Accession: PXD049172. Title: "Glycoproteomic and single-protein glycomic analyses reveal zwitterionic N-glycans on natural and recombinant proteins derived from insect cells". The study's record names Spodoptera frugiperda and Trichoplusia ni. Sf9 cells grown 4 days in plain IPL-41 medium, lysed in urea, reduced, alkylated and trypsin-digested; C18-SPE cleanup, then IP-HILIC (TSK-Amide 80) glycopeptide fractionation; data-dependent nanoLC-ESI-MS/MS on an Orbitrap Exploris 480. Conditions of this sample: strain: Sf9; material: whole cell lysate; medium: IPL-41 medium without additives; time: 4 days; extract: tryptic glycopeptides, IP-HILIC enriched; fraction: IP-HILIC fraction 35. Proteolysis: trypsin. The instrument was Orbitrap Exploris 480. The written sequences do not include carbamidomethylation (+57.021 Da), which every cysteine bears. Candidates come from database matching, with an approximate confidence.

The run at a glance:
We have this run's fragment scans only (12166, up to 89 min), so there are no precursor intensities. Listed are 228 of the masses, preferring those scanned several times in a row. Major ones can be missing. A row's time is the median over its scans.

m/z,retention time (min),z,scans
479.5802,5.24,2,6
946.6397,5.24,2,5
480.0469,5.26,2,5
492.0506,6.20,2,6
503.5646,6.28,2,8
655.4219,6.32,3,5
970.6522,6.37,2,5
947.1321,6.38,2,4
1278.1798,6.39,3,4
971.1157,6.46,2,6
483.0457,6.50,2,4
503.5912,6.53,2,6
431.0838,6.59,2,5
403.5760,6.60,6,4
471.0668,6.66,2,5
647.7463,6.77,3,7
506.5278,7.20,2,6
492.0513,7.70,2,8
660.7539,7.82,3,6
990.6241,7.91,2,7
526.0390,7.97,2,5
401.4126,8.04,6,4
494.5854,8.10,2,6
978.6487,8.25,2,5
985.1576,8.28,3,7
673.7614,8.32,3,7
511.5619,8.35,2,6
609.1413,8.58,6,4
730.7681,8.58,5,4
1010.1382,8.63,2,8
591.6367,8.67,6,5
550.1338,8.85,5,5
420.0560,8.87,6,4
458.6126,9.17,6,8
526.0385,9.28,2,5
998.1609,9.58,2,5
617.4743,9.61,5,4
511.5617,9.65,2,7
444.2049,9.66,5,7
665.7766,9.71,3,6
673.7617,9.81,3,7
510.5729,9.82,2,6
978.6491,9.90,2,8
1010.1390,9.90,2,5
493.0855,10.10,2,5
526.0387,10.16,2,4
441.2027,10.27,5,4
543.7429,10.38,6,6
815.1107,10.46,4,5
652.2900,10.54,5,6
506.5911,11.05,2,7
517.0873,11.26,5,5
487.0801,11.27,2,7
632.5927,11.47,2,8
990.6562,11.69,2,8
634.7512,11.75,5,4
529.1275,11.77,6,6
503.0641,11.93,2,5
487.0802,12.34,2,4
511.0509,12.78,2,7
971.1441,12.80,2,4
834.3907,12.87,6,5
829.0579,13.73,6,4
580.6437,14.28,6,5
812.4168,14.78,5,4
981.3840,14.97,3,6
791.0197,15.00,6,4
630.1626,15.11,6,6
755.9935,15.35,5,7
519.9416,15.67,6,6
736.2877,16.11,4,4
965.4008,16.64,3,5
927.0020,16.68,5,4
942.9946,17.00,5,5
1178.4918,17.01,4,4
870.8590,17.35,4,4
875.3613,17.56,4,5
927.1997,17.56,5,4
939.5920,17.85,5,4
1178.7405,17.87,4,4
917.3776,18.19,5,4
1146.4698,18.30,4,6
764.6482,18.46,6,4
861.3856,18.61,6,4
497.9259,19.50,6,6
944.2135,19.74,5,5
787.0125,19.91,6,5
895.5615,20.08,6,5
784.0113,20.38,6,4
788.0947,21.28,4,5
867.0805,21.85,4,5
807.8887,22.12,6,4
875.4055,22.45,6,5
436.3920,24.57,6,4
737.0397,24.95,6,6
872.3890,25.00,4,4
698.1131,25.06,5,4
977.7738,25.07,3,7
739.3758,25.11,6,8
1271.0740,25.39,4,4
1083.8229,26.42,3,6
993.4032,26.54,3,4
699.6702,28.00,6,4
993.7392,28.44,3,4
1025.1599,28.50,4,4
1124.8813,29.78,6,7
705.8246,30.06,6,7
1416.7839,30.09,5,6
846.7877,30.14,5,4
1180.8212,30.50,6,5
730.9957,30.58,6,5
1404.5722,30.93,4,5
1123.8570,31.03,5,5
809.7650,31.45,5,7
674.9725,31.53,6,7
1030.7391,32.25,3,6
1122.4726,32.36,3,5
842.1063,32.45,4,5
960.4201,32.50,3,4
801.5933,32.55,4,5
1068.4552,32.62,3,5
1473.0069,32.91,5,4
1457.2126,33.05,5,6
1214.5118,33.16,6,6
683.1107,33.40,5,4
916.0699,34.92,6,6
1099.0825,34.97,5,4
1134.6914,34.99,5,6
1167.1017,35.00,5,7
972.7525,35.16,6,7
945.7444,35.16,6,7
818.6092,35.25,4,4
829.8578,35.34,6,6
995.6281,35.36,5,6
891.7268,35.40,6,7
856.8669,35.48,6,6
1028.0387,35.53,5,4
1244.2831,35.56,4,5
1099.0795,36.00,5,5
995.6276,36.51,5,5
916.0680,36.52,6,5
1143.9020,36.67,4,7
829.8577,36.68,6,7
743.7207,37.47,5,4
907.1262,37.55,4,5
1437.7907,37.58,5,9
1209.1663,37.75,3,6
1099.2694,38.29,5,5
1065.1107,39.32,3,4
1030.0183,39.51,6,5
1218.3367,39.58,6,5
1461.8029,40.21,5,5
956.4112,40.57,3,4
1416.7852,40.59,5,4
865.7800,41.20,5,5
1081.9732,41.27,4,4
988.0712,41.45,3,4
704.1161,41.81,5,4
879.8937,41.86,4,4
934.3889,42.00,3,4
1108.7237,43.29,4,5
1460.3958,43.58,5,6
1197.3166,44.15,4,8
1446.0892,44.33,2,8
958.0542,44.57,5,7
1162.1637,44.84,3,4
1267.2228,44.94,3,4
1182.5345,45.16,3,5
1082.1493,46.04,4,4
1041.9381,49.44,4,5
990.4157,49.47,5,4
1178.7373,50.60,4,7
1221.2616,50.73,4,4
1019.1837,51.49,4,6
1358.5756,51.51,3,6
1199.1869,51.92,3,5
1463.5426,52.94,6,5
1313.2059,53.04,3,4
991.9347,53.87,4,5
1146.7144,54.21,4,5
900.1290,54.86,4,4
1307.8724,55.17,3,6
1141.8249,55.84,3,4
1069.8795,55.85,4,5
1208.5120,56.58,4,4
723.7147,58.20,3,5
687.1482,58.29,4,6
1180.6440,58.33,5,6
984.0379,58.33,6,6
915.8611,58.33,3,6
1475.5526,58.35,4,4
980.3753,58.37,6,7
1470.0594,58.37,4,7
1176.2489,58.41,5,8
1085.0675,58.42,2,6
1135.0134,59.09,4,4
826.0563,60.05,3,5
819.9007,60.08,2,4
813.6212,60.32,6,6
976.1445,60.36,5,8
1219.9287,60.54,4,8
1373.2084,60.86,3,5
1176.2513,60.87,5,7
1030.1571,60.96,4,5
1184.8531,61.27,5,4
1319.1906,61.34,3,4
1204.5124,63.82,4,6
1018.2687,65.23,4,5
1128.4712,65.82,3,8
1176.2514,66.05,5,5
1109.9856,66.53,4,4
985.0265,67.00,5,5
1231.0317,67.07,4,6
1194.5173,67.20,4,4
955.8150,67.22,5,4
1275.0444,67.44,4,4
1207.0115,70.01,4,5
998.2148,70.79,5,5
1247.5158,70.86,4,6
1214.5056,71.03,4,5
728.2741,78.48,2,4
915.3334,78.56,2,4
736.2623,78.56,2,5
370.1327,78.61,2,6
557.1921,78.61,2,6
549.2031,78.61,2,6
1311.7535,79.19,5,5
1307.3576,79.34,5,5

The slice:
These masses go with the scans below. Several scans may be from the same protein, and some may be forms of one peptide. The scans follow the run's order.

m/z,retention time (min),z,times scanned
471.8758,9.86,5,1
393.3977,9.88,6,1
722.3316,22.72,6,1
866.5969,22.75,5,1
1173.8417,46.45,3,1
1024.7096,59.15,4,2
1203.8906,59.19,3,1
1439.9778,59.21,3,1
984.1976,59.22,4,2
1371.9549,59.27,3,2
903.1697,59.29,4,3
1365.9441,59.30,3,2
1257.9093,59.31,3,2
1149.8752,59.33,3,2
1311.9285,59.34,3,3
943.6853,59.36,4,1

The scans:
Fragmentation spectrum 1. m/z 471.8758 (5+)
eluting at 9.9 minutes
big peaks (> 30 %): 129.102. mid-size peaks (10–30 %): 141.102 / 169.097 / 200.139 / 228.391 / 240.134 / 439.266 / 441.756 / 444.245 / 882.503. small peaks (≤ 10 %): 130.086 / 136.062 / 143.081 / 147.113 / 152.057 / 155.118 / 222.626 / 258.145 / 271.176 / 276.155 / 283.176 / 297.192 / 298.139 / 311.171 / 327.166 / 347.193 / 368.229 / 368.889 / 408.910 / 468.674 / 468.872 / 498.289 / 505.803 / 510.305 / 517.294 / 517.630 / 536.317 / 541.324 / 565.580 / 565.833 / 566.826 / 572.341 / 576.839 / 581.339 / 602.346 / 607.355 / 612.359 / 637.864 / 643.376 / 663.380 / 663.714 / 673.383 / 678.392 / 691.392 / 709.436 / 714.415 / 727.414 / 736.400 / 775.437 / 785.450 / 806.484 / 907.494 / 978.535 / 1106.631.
Interpretation: PAAKPAAAKPASAAAAKPAAAKPAEK
Estimated probability: 99%
Protein: Ribosomal protein L23A (LOC118267047, A0A0K2CTV1)
Fragment ions:
| m/z | ion |
|---|---|
| 129.10 | y1-H2O |
| 130.09 | y1-NH3 |
| 141.10 | a2 |
| 143.08 | int. AA |
| 147.11 | y1 |
| 169.10 | b2 |
| 200.14 | int. AK |
| 222.63 | y4++ |
| 240.13 | b3 |
| 258.15 | y2-H2O |
| 271.18 | int. AAK |
| 276.16 | y2 |
| 297.19 | int. AKP |
| 298.14 | int. PAE |
| 311.17 | int. PAAA |
| 327.17 | int. PASA |
| 347.19 | y3 |
| 368.23 | b4 |
| 439.27 | int. PAAAK |
| 441.76 | y9++ |
| 444.25 | y4 |
| 505.80 | y10++ |
| 517.29 | y17+++ |
| 517.63 | y17+++ 13C |
| 536.32 | b6 |
| 541.32 | y11++ |
| 566.83 | b13++ |
| 572.34 | y5 |
| 576.84 | y12++ |
| 602.35 | b14++ |
| 607.36 | b7 |
| 612.36 | y13++ |
| 637.86 | b15++ |
| 643.38 | y6 |
| 663.38 | y22+++ |
| 663.71 | y22+++ 13C |
| 673.38 | b16++ |
| 678.39 | b8 |
| 691.39 | y15++ |
| 714.42 | y7 |
| 775.44 | y17++ |
| 785.45 | y8 |
| 806.48 | b9 |
| 882.50 | y9 |

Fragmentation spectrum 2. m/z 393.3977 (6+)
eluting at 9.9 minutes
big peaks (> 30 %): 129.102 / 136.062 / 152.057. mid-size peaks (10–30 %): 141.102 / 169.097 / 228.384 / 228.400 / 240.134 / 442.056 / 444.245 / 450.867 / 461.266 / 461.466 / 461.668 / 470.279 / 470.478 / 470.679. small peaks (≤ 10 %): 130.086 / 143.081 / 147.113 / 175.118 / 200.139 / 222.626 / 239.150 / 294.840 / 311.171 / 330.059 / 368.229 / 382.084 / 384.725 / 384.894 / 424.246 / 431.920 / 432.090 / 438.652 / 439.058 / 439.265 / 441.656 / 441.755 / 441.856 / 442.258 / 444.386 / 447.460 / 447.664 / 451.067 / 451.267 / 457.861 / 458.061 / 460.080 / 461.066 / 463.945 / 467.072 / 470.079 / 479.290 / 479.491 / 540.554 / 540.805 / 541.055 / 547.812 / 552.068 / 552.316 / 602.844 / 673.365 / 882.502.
The same neutral mass as scan 1, at another charge and at about the same time. The peaks in common include that scan's b2, b3, b4, y1, y4, y4++, y9 and y9++.
Interpretation: PAAKPAAAKPASAAAAKPAAAKPAEK
Estimated probability: 55%
Other candidates: something unlisted (45%)
Protein: Ribosomal protein L23A (LOC118267047, A0A0K2CTV1), if the peptide is right
Fragment ions:
| m/z | ion |
|---|---|
| 129.10 | y1-H2O |
| 130.09 | y1-NH3 |
| 141.10 | a2 |
| 147.11 | y1 |
| 169.10 | b2 |
| 222.63 | y4++ |
| 240.13 | b3 |
| 294.84 | y9+++ |
| 368.23 | b4 |
| 384.89 | y12+++ |
| 441.76 | y9++ |
| 442.26 | y9++ 13C |
| 444.25 | y4 |
| 461.27 | y15+++ |
| 882.50 | y9 |

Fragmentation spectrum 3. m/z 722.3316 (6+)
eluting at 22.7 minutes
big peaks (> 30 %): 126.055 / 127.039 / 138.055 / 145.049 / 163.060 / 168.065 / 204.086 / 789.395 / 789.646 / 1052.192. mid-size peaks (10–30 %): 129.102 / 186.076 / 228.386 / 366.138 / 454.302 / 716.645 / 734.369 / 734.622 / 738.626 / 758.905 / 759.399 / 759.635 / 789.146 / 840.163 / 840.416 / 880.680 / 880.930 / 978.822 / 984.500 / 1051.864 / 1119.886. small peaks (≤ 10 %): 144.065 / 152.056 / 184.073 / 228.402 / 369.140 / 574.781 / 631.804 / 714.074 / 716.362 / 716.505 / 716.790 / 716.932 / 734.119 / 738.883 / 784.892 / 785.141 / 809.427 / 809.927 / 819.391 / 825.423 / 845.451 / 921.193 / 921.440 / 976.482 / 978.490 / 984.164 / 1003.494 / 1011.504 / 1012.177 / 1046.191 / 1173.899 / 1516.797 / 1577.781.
Interpretation: LNSERPQWHN[Glycan:HexNAc2Hex6]ATPVTCSPHRQPPLK
Estimated probability: 90%
Protein: Attractin-like protein 1 isoform X1 (LOC118270607, A0A9R0EYI5)
Fragment ions:
| m/z | ion |
|---|---|
| 129.10 | y1-H2O |
| 138.06 | HexNAc fragment oxonium |
| 144.07 | HexNAc fragment oxonium |
| 168.07 | HexNAc-2H2O oxonium |
| 186.08 | HexNAc-H2O oxonium |
| 204.09 | HexNAc oxonium |
| 366.14 | HexHexNAc oxonium |
| 454.30 | y4 |
| 574.78 | b9++ |
| 631.80 | b10++ |
| 758.91 | y13++ |
| 789.15 | Y1++++ |
| 809.43 | y14++ |
| 809.93 | y14++ 13C |
| 825.42 | b7 |
| 984.16 | Y0+++ |
| 984.50 | Y0+++ 13C |
| 1011.50 | b8 |
| 1051.86 | Y1+++ |
| 1516.80 | y13 |

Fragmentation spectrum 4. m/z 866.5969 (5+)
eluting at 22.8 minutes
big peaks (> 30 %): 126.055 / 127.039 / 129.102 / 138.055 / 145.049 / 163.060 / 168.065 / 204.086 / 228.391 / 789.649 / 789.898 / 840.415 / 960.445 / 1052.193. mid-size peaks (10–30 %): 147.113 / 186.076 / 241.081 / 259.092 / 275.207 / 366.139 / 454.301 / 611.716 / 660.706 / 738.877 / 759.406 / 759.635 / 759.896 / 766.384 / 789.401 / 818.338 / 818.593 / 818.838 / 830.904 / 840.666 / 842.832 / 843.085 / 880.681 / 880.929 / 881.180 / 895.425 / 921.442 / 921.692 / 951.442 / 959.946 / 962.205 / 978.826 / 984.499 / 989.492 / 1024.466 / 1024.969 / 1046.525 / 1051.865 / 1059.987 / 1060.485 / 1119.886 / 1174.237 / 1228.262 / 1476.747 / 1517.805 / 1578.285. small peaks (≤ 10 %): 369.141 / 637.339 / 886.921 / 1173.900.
Interpretation: none found

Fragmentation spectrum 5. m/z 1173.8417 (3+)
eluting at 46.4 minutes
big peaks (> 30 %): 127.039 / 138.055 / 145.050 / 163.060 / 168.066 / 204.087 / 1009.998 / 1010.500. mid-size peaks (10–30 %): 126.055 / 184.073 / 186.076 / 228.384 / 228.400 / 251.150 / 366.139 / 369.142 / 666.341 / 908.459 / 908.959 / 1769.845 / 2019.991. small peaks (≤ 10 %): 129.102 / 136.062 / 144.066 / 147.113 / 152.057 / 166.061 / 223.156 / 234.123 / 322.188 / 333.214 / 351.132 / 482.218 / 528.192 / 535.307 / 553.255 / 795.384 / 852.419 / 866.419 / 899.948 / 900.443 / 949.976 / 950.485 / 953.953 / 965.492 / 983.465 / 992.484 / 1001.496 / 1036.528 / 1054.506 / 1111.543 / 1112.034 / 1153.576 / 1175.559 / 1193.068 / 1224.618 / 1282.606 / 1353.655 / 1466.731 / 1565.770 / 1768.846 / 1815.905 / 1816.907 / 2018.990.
Interpretation: IHACAIEAVAN[Glycan:HexNAc2Hex8]MTTSVK selected as M+1
Estimated probability: 90%
Protein: Gamma-interferon-inducible lysosomal thiol reductase (LOC118275620, A0A2H1VNB4)
Fragment ions:
| m/z | ion |
|---|---|
| 129.10 | y1-H2O |
| 138.06 | HexNAc fragment oxonium |
| 144.07 | HexNAc fragment oxonium |
| 147.11 | y1 |
| 168.07 | HexNAc-2H2O oxonium |
| 186.08 | HexNAc-H2O oxonium |
| 204.09 | HexNAc oxonium |
| 223.16 | a2 |
| 251.15 | b2 |
| 322.19 | b3 |
| 333.21 | y3 |
| 366.14 | HexHexNAc oxonium |
| 482.22 | b4 |
| 528.19 | Hex2HexNAc oxonium |
| 535.31 | y5 |
| 553.26 | b5 |
| 666.34 | b6 |
| 795.38 | b7 |
| 866.42 | b8 |
| 908.46 | Y0++ |
| 908.96 | Y0++ 13C |
| 965.49 | b9 |
| 1010.00 | Y1++ |
| 1010.50 | Y1++ 13C |
| 1036.53 | b10 |
| 1111.54 | Y2++ |
| 1565.77 | y15 |
| 1815.91 | Y0 |
| 1816.91 | Y0 13C |
| 2018.99 | Y1 |
| 2019.99 | Y1 13C |

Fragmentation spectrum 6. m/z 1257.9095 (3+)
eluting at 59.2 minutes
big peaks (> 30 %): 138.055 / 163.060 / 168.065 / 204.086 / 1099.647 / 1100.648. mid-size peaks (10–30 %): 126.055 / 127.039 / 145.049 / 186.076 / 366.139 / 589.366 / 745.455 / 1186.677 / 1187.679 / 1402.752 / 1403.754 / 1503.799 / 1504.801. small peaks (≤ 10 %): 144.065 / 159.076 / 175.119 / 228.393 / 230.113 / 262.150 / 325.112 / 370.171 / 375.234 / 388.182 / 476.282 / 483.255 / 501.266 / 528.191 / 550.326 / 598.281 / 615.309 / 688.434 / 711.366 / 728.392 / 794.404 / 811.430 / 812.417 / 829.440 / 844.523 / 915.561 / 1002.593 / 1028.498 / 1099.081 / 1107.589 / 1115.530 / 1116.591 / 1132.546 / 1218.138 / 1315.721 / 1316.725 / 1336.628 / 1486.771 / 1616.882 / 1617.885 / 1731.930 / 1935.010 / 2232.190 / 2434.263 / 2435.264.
Interpretation: unknown

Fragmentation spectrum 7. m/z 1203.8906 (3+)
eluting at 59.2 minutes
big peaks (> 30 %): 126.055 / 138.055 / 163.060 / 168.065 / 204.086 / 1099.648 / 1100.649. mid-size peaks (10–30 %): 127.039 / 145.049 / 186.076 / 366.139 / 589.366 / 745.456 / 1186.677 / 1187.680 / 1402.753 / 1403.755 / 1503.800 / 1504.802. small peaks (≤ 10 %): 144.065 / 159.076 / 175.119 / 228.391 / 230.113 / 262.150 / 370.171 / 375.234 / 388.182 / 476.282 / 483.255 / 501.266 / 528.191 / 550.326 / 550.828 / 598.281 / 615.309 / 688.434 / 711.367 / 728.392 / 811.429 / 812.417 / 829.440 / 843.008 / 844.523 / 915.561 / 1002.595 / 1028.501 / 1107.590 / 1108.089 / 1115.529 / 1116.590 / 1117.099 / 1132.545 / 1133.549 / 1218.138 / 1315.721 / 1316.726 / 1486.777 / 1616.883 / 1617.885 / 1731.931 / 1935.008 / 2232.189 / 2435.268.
Interpretation: not identified

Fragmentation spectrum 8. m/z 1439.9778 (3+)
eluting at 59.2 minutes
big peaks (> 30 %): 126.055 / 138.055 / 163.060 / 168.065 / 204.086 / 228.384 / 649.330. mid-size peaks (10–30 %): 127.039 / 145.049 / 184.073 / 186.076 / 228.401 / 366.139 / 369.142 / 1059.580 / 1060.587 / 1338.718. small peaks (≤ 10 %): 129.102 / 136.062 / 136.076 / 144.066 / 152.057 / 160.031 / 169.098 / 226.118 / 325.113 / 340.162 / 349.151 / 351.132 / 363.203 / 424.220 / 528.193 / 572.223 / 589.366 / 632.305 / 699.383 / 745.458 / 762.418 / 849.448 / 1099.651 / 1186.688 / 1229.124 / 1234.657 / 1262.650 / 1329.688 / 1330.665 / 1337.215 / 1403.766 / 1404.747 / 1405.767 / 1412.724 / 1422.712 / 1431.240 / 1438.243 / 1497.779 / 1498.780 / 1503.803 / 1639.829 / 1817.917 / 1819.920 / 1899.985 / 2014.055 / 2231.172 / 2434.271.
Interpretation: SATQLNLTSESPSAVGVLTLSR carrying about 2085 Da of N-glycan of unsettled composition, taking the precursor as the M+2 isotope peak
Estimated probability: 90%
Protein: Lysosome-associated membrane glycoprotein 5 (LOC118273223, A0A9R0DA81)
Fragment ions:
| m/z | ion |
|---|---|
| 138.06 | HexNAc fragment oxonium |
| 144.07 | HexNAc fragment oxonium |
| 168.07 | HexNAc-2H2O oxonium |
| 186.08 | HexNAc-H2O oxonium |
| 204.09 | HexNAc oxonium |
| 366.14 | HexHexNAc oxonium |
| 528.19 | Hex2HexNAc oxonium |
| 589.37 | y5 |
| 745.46 | y7 |
| 1099.65 | y11 |
| 1186.69 | y12 |
| 1503.80 | y15 |
| 2231.17 | Y0 |
| 2434.27 | Y1 |

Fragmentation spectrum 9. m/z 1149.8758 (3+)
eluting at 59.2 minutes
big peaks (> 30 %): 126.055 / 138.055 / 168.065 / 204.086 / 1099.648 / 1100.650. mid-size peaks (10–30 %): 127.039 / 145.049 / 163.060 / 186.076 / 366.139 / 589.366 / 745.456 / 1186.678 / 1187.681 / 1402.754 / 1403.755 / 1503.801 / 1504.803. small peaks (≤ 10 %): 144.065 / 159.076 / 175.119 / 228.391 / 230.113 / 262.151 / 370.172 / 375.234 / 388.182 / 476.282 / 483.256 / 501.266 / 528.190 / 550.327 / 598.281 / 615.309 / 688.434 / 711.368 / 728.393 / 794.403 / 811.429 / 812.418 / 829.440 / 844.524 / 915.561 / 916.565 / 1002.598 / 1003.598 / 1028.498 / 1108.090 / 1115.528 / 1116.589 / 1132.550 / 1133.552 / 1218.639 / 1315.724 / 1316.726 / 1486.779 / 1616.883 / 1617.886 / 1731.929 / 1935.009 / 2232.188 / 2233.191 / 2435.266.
Interpretation: no reliable match

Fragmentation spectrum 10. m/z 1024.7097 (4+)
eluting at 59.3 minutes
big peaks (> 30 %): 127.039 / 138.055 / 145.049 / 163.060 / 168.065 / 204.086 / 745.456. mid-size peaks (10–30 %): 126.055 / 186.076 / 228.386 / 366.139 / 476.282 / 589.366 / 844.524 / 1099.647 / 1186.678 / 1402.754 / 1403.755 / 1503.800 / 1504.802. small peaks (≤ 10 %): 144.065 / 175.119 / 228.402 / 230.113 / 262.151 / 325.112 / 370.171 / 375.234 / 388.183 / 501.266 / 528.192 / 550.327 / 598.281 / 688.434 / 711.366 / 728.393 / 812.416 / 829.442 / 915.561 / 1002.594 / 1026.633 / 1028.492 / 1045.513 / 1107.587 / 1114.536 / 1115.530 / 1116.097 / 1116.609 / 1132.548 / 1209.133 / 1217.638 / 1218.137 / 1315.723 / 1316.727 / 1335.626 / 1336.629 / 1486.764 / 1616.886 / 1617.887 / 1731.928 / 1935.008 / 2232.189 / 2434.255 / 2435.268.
Interpretation: SATQLN[Glycan:HexNAc2Hex9]LTSESPSAVGVLTLSR
Estimated probability: 90%
Protein: Lysosome-associated membrane glycoprotein 5 (LOC118273223, A0A9R0DA81)
Fragment ions:
| m/z | ion |
|---|---|
| 138.06 | HexNAc fragment oxonium |
| 144.07 | HexNAc fragment oxonium |
| 168.07 | HexNAc-2H2O oxonium |
| 175.12 | y1 |
| 186.08 | HexNAc-H2O oxonium |
| 204.09 | HexNAc oxonium |
| 230.11 | int. TQ |
| 262.15 | y2 |
| 366.14 | HexHexNAc oxonium |
| 370.17 | b4-H2O |
| 375.23 | y3 |
| 388.18 | b4 |
| 476.28 | y4 |
| 501.27 | b5 |
| 528.19 | Hex2HexNAc oxonium |
| 550.33 | y11++ |
| 589.37 | y5 |
| 598.28 | b6-NH3 |
| 688.43 | y6 |
| 711.37 | b7-NH3 |
| 728.39 | b7 |
| 745.46 | y7 |
| 812.42 | b8-NH3 |
| 829.44 | b8 |
| 844.52 | y8 |
| 915.56 | y9 |
| 1002.59 | y10 |
| 1028.49 | b10-NH3 |
| 1045.51 | b10 |
| 1099.65 | y11 |
| 1114.54 | b11-H2O |
| 1115.53 | b11-NH3 |
| 1116.10 | Y0++ |
| 1116.61 | Y0++ 13C |
| 1132.55 | b11 |
| 1186.68 | y12 |
| 1217.64 | Y1++ |
| 1218.14 | Y1++ 13C |
| 1315.72 | y13 |
| 1316.73 | y13 13C |
| 1402.75 | y14 |
| 1403.76 | y14 13C |
| 1503.80 | y15 |
| 1504.80 | y15 13C |
| 1616.89 | y16 |
| 1617.89 | y16 13C |
| 2434.26 | Y1 |
| 2435.27 | Y1 13C |

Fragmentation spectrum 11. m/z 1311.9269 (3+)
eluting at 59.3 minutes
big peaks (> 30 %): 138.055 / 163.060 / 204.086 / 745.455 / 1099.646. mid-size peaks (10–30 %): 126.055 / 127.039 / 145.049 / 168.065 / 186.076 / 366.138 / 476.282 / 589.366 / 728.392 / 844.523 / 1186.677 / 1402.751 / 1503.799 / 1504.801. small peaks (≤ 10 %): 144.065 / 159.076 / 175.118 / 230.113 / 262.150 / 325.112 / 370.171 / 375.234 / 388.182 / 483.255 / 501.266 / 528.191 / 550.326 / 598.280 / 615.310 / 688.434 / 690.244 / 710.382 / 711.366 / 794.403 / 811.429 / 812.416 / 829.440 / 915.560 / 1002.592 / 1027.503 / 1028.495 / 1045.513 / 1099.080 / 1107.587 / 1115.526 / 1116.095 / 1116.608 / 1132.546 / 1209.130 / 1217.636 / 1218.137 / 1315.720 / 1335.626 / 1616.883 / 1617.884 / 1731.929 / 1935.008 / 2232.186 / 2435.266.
Interpretation: SATQLN[Glycan:HexNAc2Hex8]LTSESPSAVGVLTLSR
Estimated probability: 90%
Protein: Lysosome-associated membrane glycoprotein 5 (LOC118273223, A0A9R0DA81)
Fragment ions:
| m/z | ion |
|---|---|
| 138.06 | HexNAc fragment oxonium |
| 144.07 | HexNAc fragment oxonium |
| 159.08 | b2 |
| 168.07 | HexNAc-2H2O oxonium |
| 175.12 | y1 |
| 186.08 | HexNAc-H2O oxonium |
| 204.09 | HexNAc oxonium |
| 230.11 | int. TQ |
| 262.15 | y2 |
| 366.14 | HexHexNAc oxonium |
| 370.17 | b4-H2O |
| 375.23 | y3 |
| 388.18 | b4 |
| 476.28 | y4 |
| 483.26 | b5-H2O |
| 501.27 | b5 |
| 528.19 | Hex2HexNAc oxonium |
| 550.33 | y11++ |
| 589.37 | y5 |
| 598.28 | b6-NH3 |
| 615.31 | b6 |
| 688.43 | y6 |
| 710.38 | b7-H2O |
| 711.37 | b7-NH3 |
| 728.39 | b7 |
| 745.46 | y7 |
| 811.43 | b8-H2O |
| 812.42 | b8-NH3 |
| 829.44 | b8 |
| 844.52 | y8 |
| 915.56 | y9 |
| 1002.59 | y10 |
| 1027.50 | b10-H2O |
| 1028.50 | b10-NH3 |
| 1045.51 | b10 |
| 1099.65 | y11 |
| 1115.53 | b11-NH3 |
| 1116.10 | Y0++ |
| 1132.55 | b11 |
| 1186.68 | y12 |
| 1217.64 | Y1++ |
| 1218.14 | Y1++ 13C |
| 1315.72 | y13 |
| 1402.75 | y14 |
| 1503.80 | y15 |
| 1504.80 | y15 13C |
| 1616.88 | y16 |
| 1617.88 | y16 13C |

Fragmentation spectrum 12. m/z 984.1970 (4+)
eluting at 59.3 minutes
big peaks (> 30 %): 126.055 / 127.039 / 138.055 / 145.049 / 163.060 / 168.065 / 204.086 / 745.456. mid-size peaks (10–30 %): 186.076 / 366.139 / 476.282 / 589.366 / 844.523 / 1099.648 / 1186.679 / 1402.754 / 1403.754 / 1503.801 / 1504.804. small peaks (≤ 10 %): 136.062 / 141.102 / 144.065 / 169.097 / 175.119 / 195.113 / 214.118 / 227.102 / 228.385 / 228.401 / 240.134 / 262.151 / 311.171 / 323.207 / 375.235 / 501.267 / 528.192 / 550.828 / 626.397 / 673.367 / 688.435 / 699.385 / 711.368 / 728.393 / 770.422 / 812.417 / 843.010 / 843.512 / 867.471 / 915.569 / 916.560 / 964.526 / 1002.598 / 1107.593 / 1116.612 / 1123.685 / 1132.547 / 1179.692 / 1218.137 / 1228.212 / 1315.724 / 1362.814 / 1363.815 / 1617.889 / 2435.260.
Interpretation: unknown

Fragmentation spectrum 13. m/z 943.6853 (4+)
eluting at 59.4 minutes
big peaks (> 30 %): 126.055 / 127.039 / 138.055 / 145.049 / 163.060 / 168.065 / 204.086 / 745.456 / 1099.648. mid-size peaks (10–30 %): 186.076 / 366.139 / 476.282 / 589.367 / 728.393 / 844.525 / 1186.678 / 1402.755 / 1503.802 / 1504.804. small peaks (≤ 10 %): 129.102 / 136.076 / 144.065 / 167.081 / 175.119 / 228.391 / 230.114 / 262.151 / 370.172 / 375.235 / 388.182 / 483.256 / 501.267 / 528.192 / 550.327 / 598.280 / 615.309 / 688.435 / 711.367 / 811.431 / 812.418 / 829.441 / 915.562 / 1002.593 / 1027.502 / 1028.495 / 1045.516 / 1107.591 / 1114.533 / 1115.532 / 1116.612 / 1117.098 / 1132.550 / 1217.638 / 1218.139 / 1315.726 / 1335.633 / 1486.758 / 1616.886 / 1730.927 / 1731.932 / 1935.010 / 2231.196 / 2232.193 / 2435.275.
Interpretation: SATQLN[Glycan:HexNAc2Hex7]LTSESPSAVGVLTLSR
Estimated probability: 90%
Protein: Lysosome-associated membrane glycoprotein 5 (LOC118273223, A0A9R0DA81)
Fragment ions:
| m/z | ion |
|---|---|
| 138.06 | HexNAc fragment oxonium |
| 144.07 | HexNAc fragment oxonium |
| 168.07 | HexNAc-2H2O oxonium |
| 175.12 | y1 |
| 186.08 | HexNAc-H2O oxonium |
| 204.09 | HexNAc oxonium |
| 230.11 | int. TQ |
| 262.15 | y2 |
| 366.14 | HexHexNAc oxonium |
| 370.17 | b4-H2O |
| 375.24 | y3 |
| 388.18 | b4 |
| 476.28 | y4 |
| 483.26 | b5-H2O |
| 501.27 | b5 |
| 528.19 | Hex2HexNAc oxonium |
| 550.33 | y11++ |
| 589.37 | y5 |
| 598.28 | b6-NH3 |
| 615.31 | b6 |
| 688.44 | y6 |
| 711.37 | b7-NH3 |
| 728.39 | b7 |
| 745.46 | y7 |
| 811.43 | b8-H2O |
| 812.42 | b8-NH3 |
| 829.44 | b8 |
| 844.53 | y8 |
| 915.56 | y9 |
| 1002.59 | y10 |
| 1027.50 | b10-H2O |
| 1028.50 | b10-NH3 |
| 1045.52 | b10 |
| 1099.65 | y11 |
| 1114.53 | b11-H2O |
| 1132.55 | b11 |
| 1186.68 | y12 |
| 1217.64 | Y1++ |
| 1218.14 | Y1++ 13C |
| 1315.73 | y13 |
| 1402.76 | y14 |
| 1503.80 | y15 |
| 1504.80 | y15 13C |
| 1616.89 | y16 |
| 1730.93 | y17 |
| 1731.93 | y17 13C |
| 2231.20 | Y0 |
| 2232.19 | Y0 13C |

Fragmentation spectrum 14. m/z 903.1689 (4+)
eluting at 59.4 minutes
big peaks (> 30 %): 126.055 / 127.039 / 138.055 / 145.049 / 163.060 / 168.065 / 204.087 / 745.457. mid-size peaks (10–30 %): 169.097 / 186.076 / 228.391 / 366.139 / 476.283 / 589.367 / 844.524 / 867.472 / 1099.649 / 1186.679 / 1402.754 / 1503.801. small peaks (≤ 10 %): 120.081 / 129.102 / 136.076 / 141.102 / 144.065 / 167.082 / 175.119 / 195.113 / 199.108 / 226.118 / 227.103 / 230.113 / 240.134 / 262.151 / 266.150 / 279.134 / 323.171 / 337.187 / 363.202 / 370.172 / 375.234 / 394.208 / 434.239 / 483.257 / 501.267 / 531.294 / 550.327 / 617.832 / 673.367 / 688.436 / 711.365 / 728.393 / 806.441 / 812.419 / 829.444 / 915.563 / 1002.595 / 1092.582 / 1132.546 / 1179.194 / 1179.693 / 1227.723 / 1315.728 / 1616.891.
Interpretation: unidentified

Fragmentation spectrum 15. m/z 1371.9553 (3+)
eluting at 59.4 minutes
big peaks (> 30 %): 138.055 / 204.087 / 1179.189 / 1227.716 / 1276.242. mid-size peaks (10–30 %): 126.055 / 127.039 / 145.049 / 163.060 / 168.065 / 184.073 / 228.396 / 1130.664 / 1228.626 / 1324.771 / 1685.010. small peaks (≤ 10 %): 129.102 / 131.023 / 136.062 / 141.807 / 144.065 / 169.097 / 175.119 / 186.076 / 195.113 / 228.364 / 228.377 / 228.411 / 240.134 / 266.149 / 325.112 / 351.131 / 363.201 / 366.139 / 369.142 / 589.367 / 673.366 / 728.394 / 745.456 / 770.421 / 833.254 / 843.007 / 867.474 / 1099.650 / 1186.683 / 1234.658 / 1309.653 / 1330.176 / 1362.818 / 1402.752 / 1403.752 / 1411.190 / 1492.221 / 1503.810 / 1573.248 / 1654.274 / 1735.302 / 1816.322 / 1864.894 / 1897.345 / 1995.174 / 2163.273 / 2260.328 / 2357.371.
Interpretation: unidentified

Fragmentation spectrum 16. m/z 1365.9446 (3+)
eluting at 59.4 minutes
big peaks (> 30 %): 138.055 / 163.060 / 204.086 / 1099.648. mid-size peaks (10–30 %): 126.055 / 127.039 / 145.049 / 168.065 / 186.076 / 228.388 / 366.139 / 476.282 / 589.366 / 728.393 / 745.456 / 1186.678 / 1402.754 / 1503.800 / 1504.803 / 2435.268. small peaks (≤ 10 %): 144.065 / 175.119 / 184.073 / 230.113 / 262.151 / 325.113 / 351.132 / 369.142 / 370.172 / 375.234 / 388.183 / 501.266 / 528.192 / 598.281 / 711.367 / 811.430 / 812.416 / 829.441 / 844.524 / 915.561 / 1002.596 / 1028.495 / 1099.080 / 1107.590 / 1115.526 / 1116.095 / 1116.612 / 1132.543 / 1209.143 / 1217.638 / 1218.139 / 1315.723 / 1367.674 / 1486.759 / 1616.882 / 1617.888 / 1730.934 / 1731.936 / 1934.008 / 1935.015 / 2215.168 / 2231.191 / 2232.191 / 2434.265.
Interpretation: SATQLN[Glycan:HexNAc2Hex9]LTSESPSAVGVLTLSR
Estimated probability: 90%
Protein: Lysosome-associated membrane glycoprotein 5 (LOC118273223, A0A9R0DA81)
Fragment ions:
| m/z | ion |
|---|---|
| 138.06 | HexNAc fragment oxonium |
| 144.07 | HexNAc fragment oxonium |
| 168.07 | HexNAc-2H2O oxonium |
| 175.12 | y1 |
| 186.08 | HexNAc-H2O oxonium |
| 204.09 | HexNAc oxonium |
| 230.11 | int. TQ |
| 262.15 | y2 |
| 366.14 | HexHexNAc oxonium |
| 370.17 | b4-H2O |
| 375.23 | y3 |
| 388.18 | b4 |
| 476.28 | y4 |
| 501.27 | b5 |
| 528.19 | Hex2HexNAc oxonium |
| 589.37 | y5 |
| 598.28 | b6-NH3 |
| 711.37 | b7-NH3 |
| 728.39 | b7 |
| 745.46 | y7 |
| 811.43 | b8-H2O |
| 812.42 | b8-NH3 |
| 829.44 | b8 |
| 844.52 | y8 |
| 915.56 | y9 |
| 1002.60 | y10 |
| 1028.50 | b10-NH3 |
| 1099.65 | y11 |
| 1115.53 | b11-NH3 |
| 1116.10 | Y0++ |
| 1132.54 | b11 |
| 1186.68 | y12 |
| 1217.64 | Y1++ |
| 1218.14 | Y1++ 13C |
| 1315.72 | y13 |
| 1402.75 | y14 |
| 1503.80 | y15 |
| 1504.80 | y15 13C |
| 1616.88 | y16 |
| 1617.89 | y16 13C |
| 1730.93 | y17 |
| 1731.94 | y17 13C |
| 2231.19 | Y0 |
| 2232.19 | Y0 13C |
| 2434.27 | Y1 |
| 2435.27 | Y1 13C |

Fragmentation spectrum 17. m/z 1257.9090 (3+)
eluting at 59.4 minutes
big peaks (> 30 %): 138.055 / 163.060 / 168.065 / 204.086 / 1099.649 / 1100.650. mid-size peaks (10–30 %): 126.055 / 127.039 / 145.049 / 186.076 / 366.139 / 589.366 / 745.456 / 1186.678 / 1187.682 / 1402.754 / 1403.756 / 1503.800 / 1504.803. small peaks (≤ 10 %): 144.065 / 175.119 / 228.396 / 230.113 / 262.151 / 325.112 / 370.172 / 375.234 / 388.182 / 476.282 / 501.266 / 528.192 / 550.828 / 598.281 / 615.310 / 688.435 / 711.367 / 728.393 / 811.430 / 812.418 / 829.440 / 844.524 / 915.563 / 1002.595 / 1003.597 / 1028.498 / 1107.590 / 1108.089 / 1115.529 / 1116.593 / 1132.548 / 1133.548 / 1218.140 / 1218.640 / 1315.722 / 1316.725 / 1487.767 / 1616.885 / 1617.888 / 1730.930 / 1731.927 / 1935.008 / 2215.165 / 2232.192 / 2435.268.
Interpretation: unknown

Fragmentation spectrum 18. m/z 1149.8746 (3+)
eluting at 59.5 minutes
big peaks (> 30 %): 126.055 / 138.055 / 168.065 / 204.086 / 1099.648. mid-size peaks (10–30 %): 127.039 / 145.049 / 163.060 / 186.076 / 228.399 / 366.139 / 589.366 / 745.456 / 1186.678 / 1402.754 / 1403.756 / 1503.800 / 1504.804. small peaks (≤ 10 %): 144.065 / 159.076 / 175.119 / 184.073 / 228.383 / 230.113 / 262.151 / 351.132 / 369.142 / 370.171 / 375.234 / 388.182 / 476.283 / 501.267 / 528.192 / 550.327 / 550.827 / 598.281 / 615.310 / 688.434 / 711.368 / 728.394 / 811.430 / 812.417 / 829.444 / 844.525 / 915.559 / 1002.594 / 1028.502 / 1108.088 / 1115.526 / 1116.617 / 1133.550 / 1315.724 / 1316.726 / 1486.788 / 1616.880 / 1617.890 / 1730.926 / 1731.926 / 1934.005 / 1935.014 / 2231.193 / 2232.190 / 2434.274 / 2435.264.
Interpretation: SATQLN[Glycan:HexNAc2Hex5]LTSESPSAVGVLTLSR
Estimated probability: 90%
Protein: Lysosome-associated membrane glycoprotein 5 (LOC118273223, A0A9R0DA81)
Fragment ions:
| m/z | ion |
|---|---|
| 138.06 | HexNAc fragment oxonium |
| 144.07 | HexNAc fragment oxonium |
| 159.08 | b2 |
| 168.07 | HexNAc-2H2O oxonium |
| 175.12 | y1 |
| 186.08 | HexNAc-H2O oxonium |
| 204.09 | HexNAc oxonium |
| 230.11 | int. TQ |
| 262.15 | y2 |
| 366.14 | HexHexNAc oxonium |
| 370.17 | b4-H2O |
| 375.23 | y3 |
| 388.18 | b4 |
| 476.28 | y4 |
| 501.27 | b5 |
| 528.19 | Hex2HexNAc oxonium |
| 550.33 | y11++ |
| 550.83 | y11++ 13C |
| 589.37 | y5 |
| 598.28 | b6-NH3 |
| 615.31 | b6 |
| 688.43 | y6 |
| 711.37 | b7-NH3 |
| 728.39 | b7 |
| 745.46 | y7 |
| 811.43 | b8-H2O |
| 812.42 | b8-NH3 |
| 829.44 | b8 |
| 844.53 | y8 |
| 915.56 | y9 |
| 1002.59 | y10 |
| 1099.65 | y11 |
| 1115.53 | b11-NH3 |
| 1186.68 | y12 |
| 1315.72 | y13 |
| 1316.73 | y13 13C |
| 1402.75 | y14 |
| 1403.76 | y14 13C |
| 1503.80 | y15 |
| 1504.80 | y15 13C |
| 1616.88 | y16 |
| 1617.89 | y16 13C |
| 1730.93 | y17 |
| 1731.93 | y17 13C |
| 2231.19 | Y0 |
| 2232.19 | Y0 13C |
| 2434.27 | Y1 |

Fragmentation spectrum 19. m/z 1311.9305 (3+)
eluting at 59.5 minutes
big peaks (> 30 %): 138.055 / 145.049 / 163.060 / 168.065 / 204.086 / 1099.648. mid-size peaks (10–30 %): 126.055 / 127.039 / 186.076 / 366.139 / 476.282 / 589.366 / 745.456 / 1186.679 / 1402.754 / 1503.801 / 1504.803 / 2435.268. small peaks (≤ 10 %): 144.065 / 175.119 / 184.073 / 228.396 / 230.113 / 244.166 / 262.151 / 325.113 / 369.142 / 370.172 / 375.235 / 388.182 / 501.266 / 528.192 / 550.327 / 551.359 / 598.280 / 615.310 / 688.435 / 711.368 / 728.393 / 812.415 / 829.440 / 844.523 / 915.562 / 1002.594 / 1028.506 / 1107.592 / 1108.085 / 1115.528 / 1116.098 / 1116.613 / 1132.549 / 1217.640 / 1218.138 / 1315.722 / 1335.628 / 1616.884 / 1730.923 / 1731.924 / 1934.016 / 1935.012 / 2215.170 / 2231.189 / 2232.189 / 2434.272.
Interpretation: SATQLN[Glycan:HexNAc2Hex8]LTSESPSAVGVLTLSR
Estimated probability: 90%
Protein: Lysosome-associated membrane glycoprotein 5 (LOC118273223, A0A9R0DA81)
Fragment ions:
| m/z | ion |
|---|---|
| 138.06 | HexNAc fragment oxonium |
| 144.07 | HexNAc fragment oxonium |
| 168.07 | HexNAc-2H2O oxonium |
| 175.12 | y1 |
| 186.08 | HexNAc-H2O oxonium |
| 204.09 | HexNAc oxonium |
| 230.11 | int. TQ |
| 262.15 | y2 |
| 366.14 | HexHexNAc oxonium |
| 370.17 | b4-H2O |
| 375.24 | y3 |
| 388.18 | b4 |
| 476.28 | y4 |
| 501.27 | b5 |
| 528.19 | Hex2HexNAc oxonium |
| 550.33 | y11++ |
| 589.37 | y5 |
| 598.28 | b6-NH3 |
| 615.31 | b6 |
| 688.44 | y6 |
| 711.37 | b7-NH3 |
| 728.39 | b7 |
| 745.46 | y7 |
| 812.42 | b8-NH3 |
| 829.44 | b8 |
| 844.52 | y8 |
| 915.56 | y9 |
| 1002.59 | y10 |
| 1099.65 | y11 |
| 1115.53 | b11-NH3 |
| 1116.10 | Y0++ |
| 1132.55 | b11 |
| 1186.68 | y12 |
| 1217.64 | Y1++ |
| 1218.14 | Y1++ 13C |
| 1315.72 | y13 |
| 1402.75 | y14 |
| 1503.80 | y15 |
| 1504.80 | y15 13C |
| 1616.88 | y16 |
| 1730.92 | y17 |
| 1731.92 | y17 13C |
| 2231.19 | Y0 |
| 2232.19 | Y0 13C |
| 2434.27 | Y1 |
| 2435.27 | Y1 13C |

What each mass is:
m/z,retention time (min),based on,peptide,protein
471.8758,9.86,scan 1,PAAKPAAAKPASAAAAKPAAAKPAEK,Ribosomal protein L23A (A0A0K2CTV1)
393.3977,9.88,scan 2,PAAKPAAAKPASAAAAKPAAAKPAEK (uncertain),"Ribosomal protein L23A (A0A0K2CTV1), if the peptide is right"
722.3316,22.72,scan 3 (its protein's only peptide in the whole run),LNSERPQWHN[Glycan:HexNAc2Hex6]ATPVTCSPHRQPPLK,Attractin-like protein 1 isoform X1 (A0A9R0EYI5) (rests on one peptide)
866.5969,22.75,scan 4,not assigned,-
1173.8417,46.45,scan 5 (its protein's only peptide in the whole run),IHACAIEAVAN[Glycan:HexNAc2Hex8]MTTSVK selected as M+1,Gamma-interferon-inducible lysosomal thiol reductase (A0A2H1VNB4) (rests on one peptide)
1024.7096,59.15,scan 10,SATQLN[Glycan:HexNAc2Hex9]LTSESPSAVGVLTLSR,Lysosome-associated membrane glycoprotein 5 (A0A9R0DA81)
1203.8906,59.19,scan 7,not assigned,-
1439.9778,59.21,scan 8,"SATQLNLTSESPSAVGVLTLSR plus an N-glycan near 2085 Da; its composition is open, taking the precursor as the M+2 isotope peak",Lysosome-associated membrane glycoprotein 5 (A0A9R0DA81)
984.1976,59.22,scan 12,not assigned,-
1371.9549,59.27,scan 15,not assigned,-
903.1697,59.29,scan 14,not assigned,-
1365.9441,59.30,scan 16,SATQLN[Glycan:HexNAc2Hex9]LTSESPSAVGVLTLSR,Lysosome-associated membrane glycoprotein 5 (A0A9R0DA81)
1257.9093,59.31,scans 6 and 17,not assigned,-
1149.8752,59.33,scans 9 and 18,SATQLN[Glycan:HexNAc2Hex5]LTSESPSAVGVLTLSR,Lysosome-associated membrane glycoprotein 5 (A0A9R0DA81)
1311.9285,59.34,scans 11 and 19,SATQLN[Glycan:HexNAc2Hex8]LTSESPSAVGVLTLSR,Lysosome-associated membrane glycoprotein 5 (A0A9R0DA81)
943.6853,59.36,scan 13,SATQLN[Glycan:HexNAc2Hex7]LTSESPSAVGVLTLSR,Lysosome-associated membrane glycoprotein 5 (A0A9R0DA81)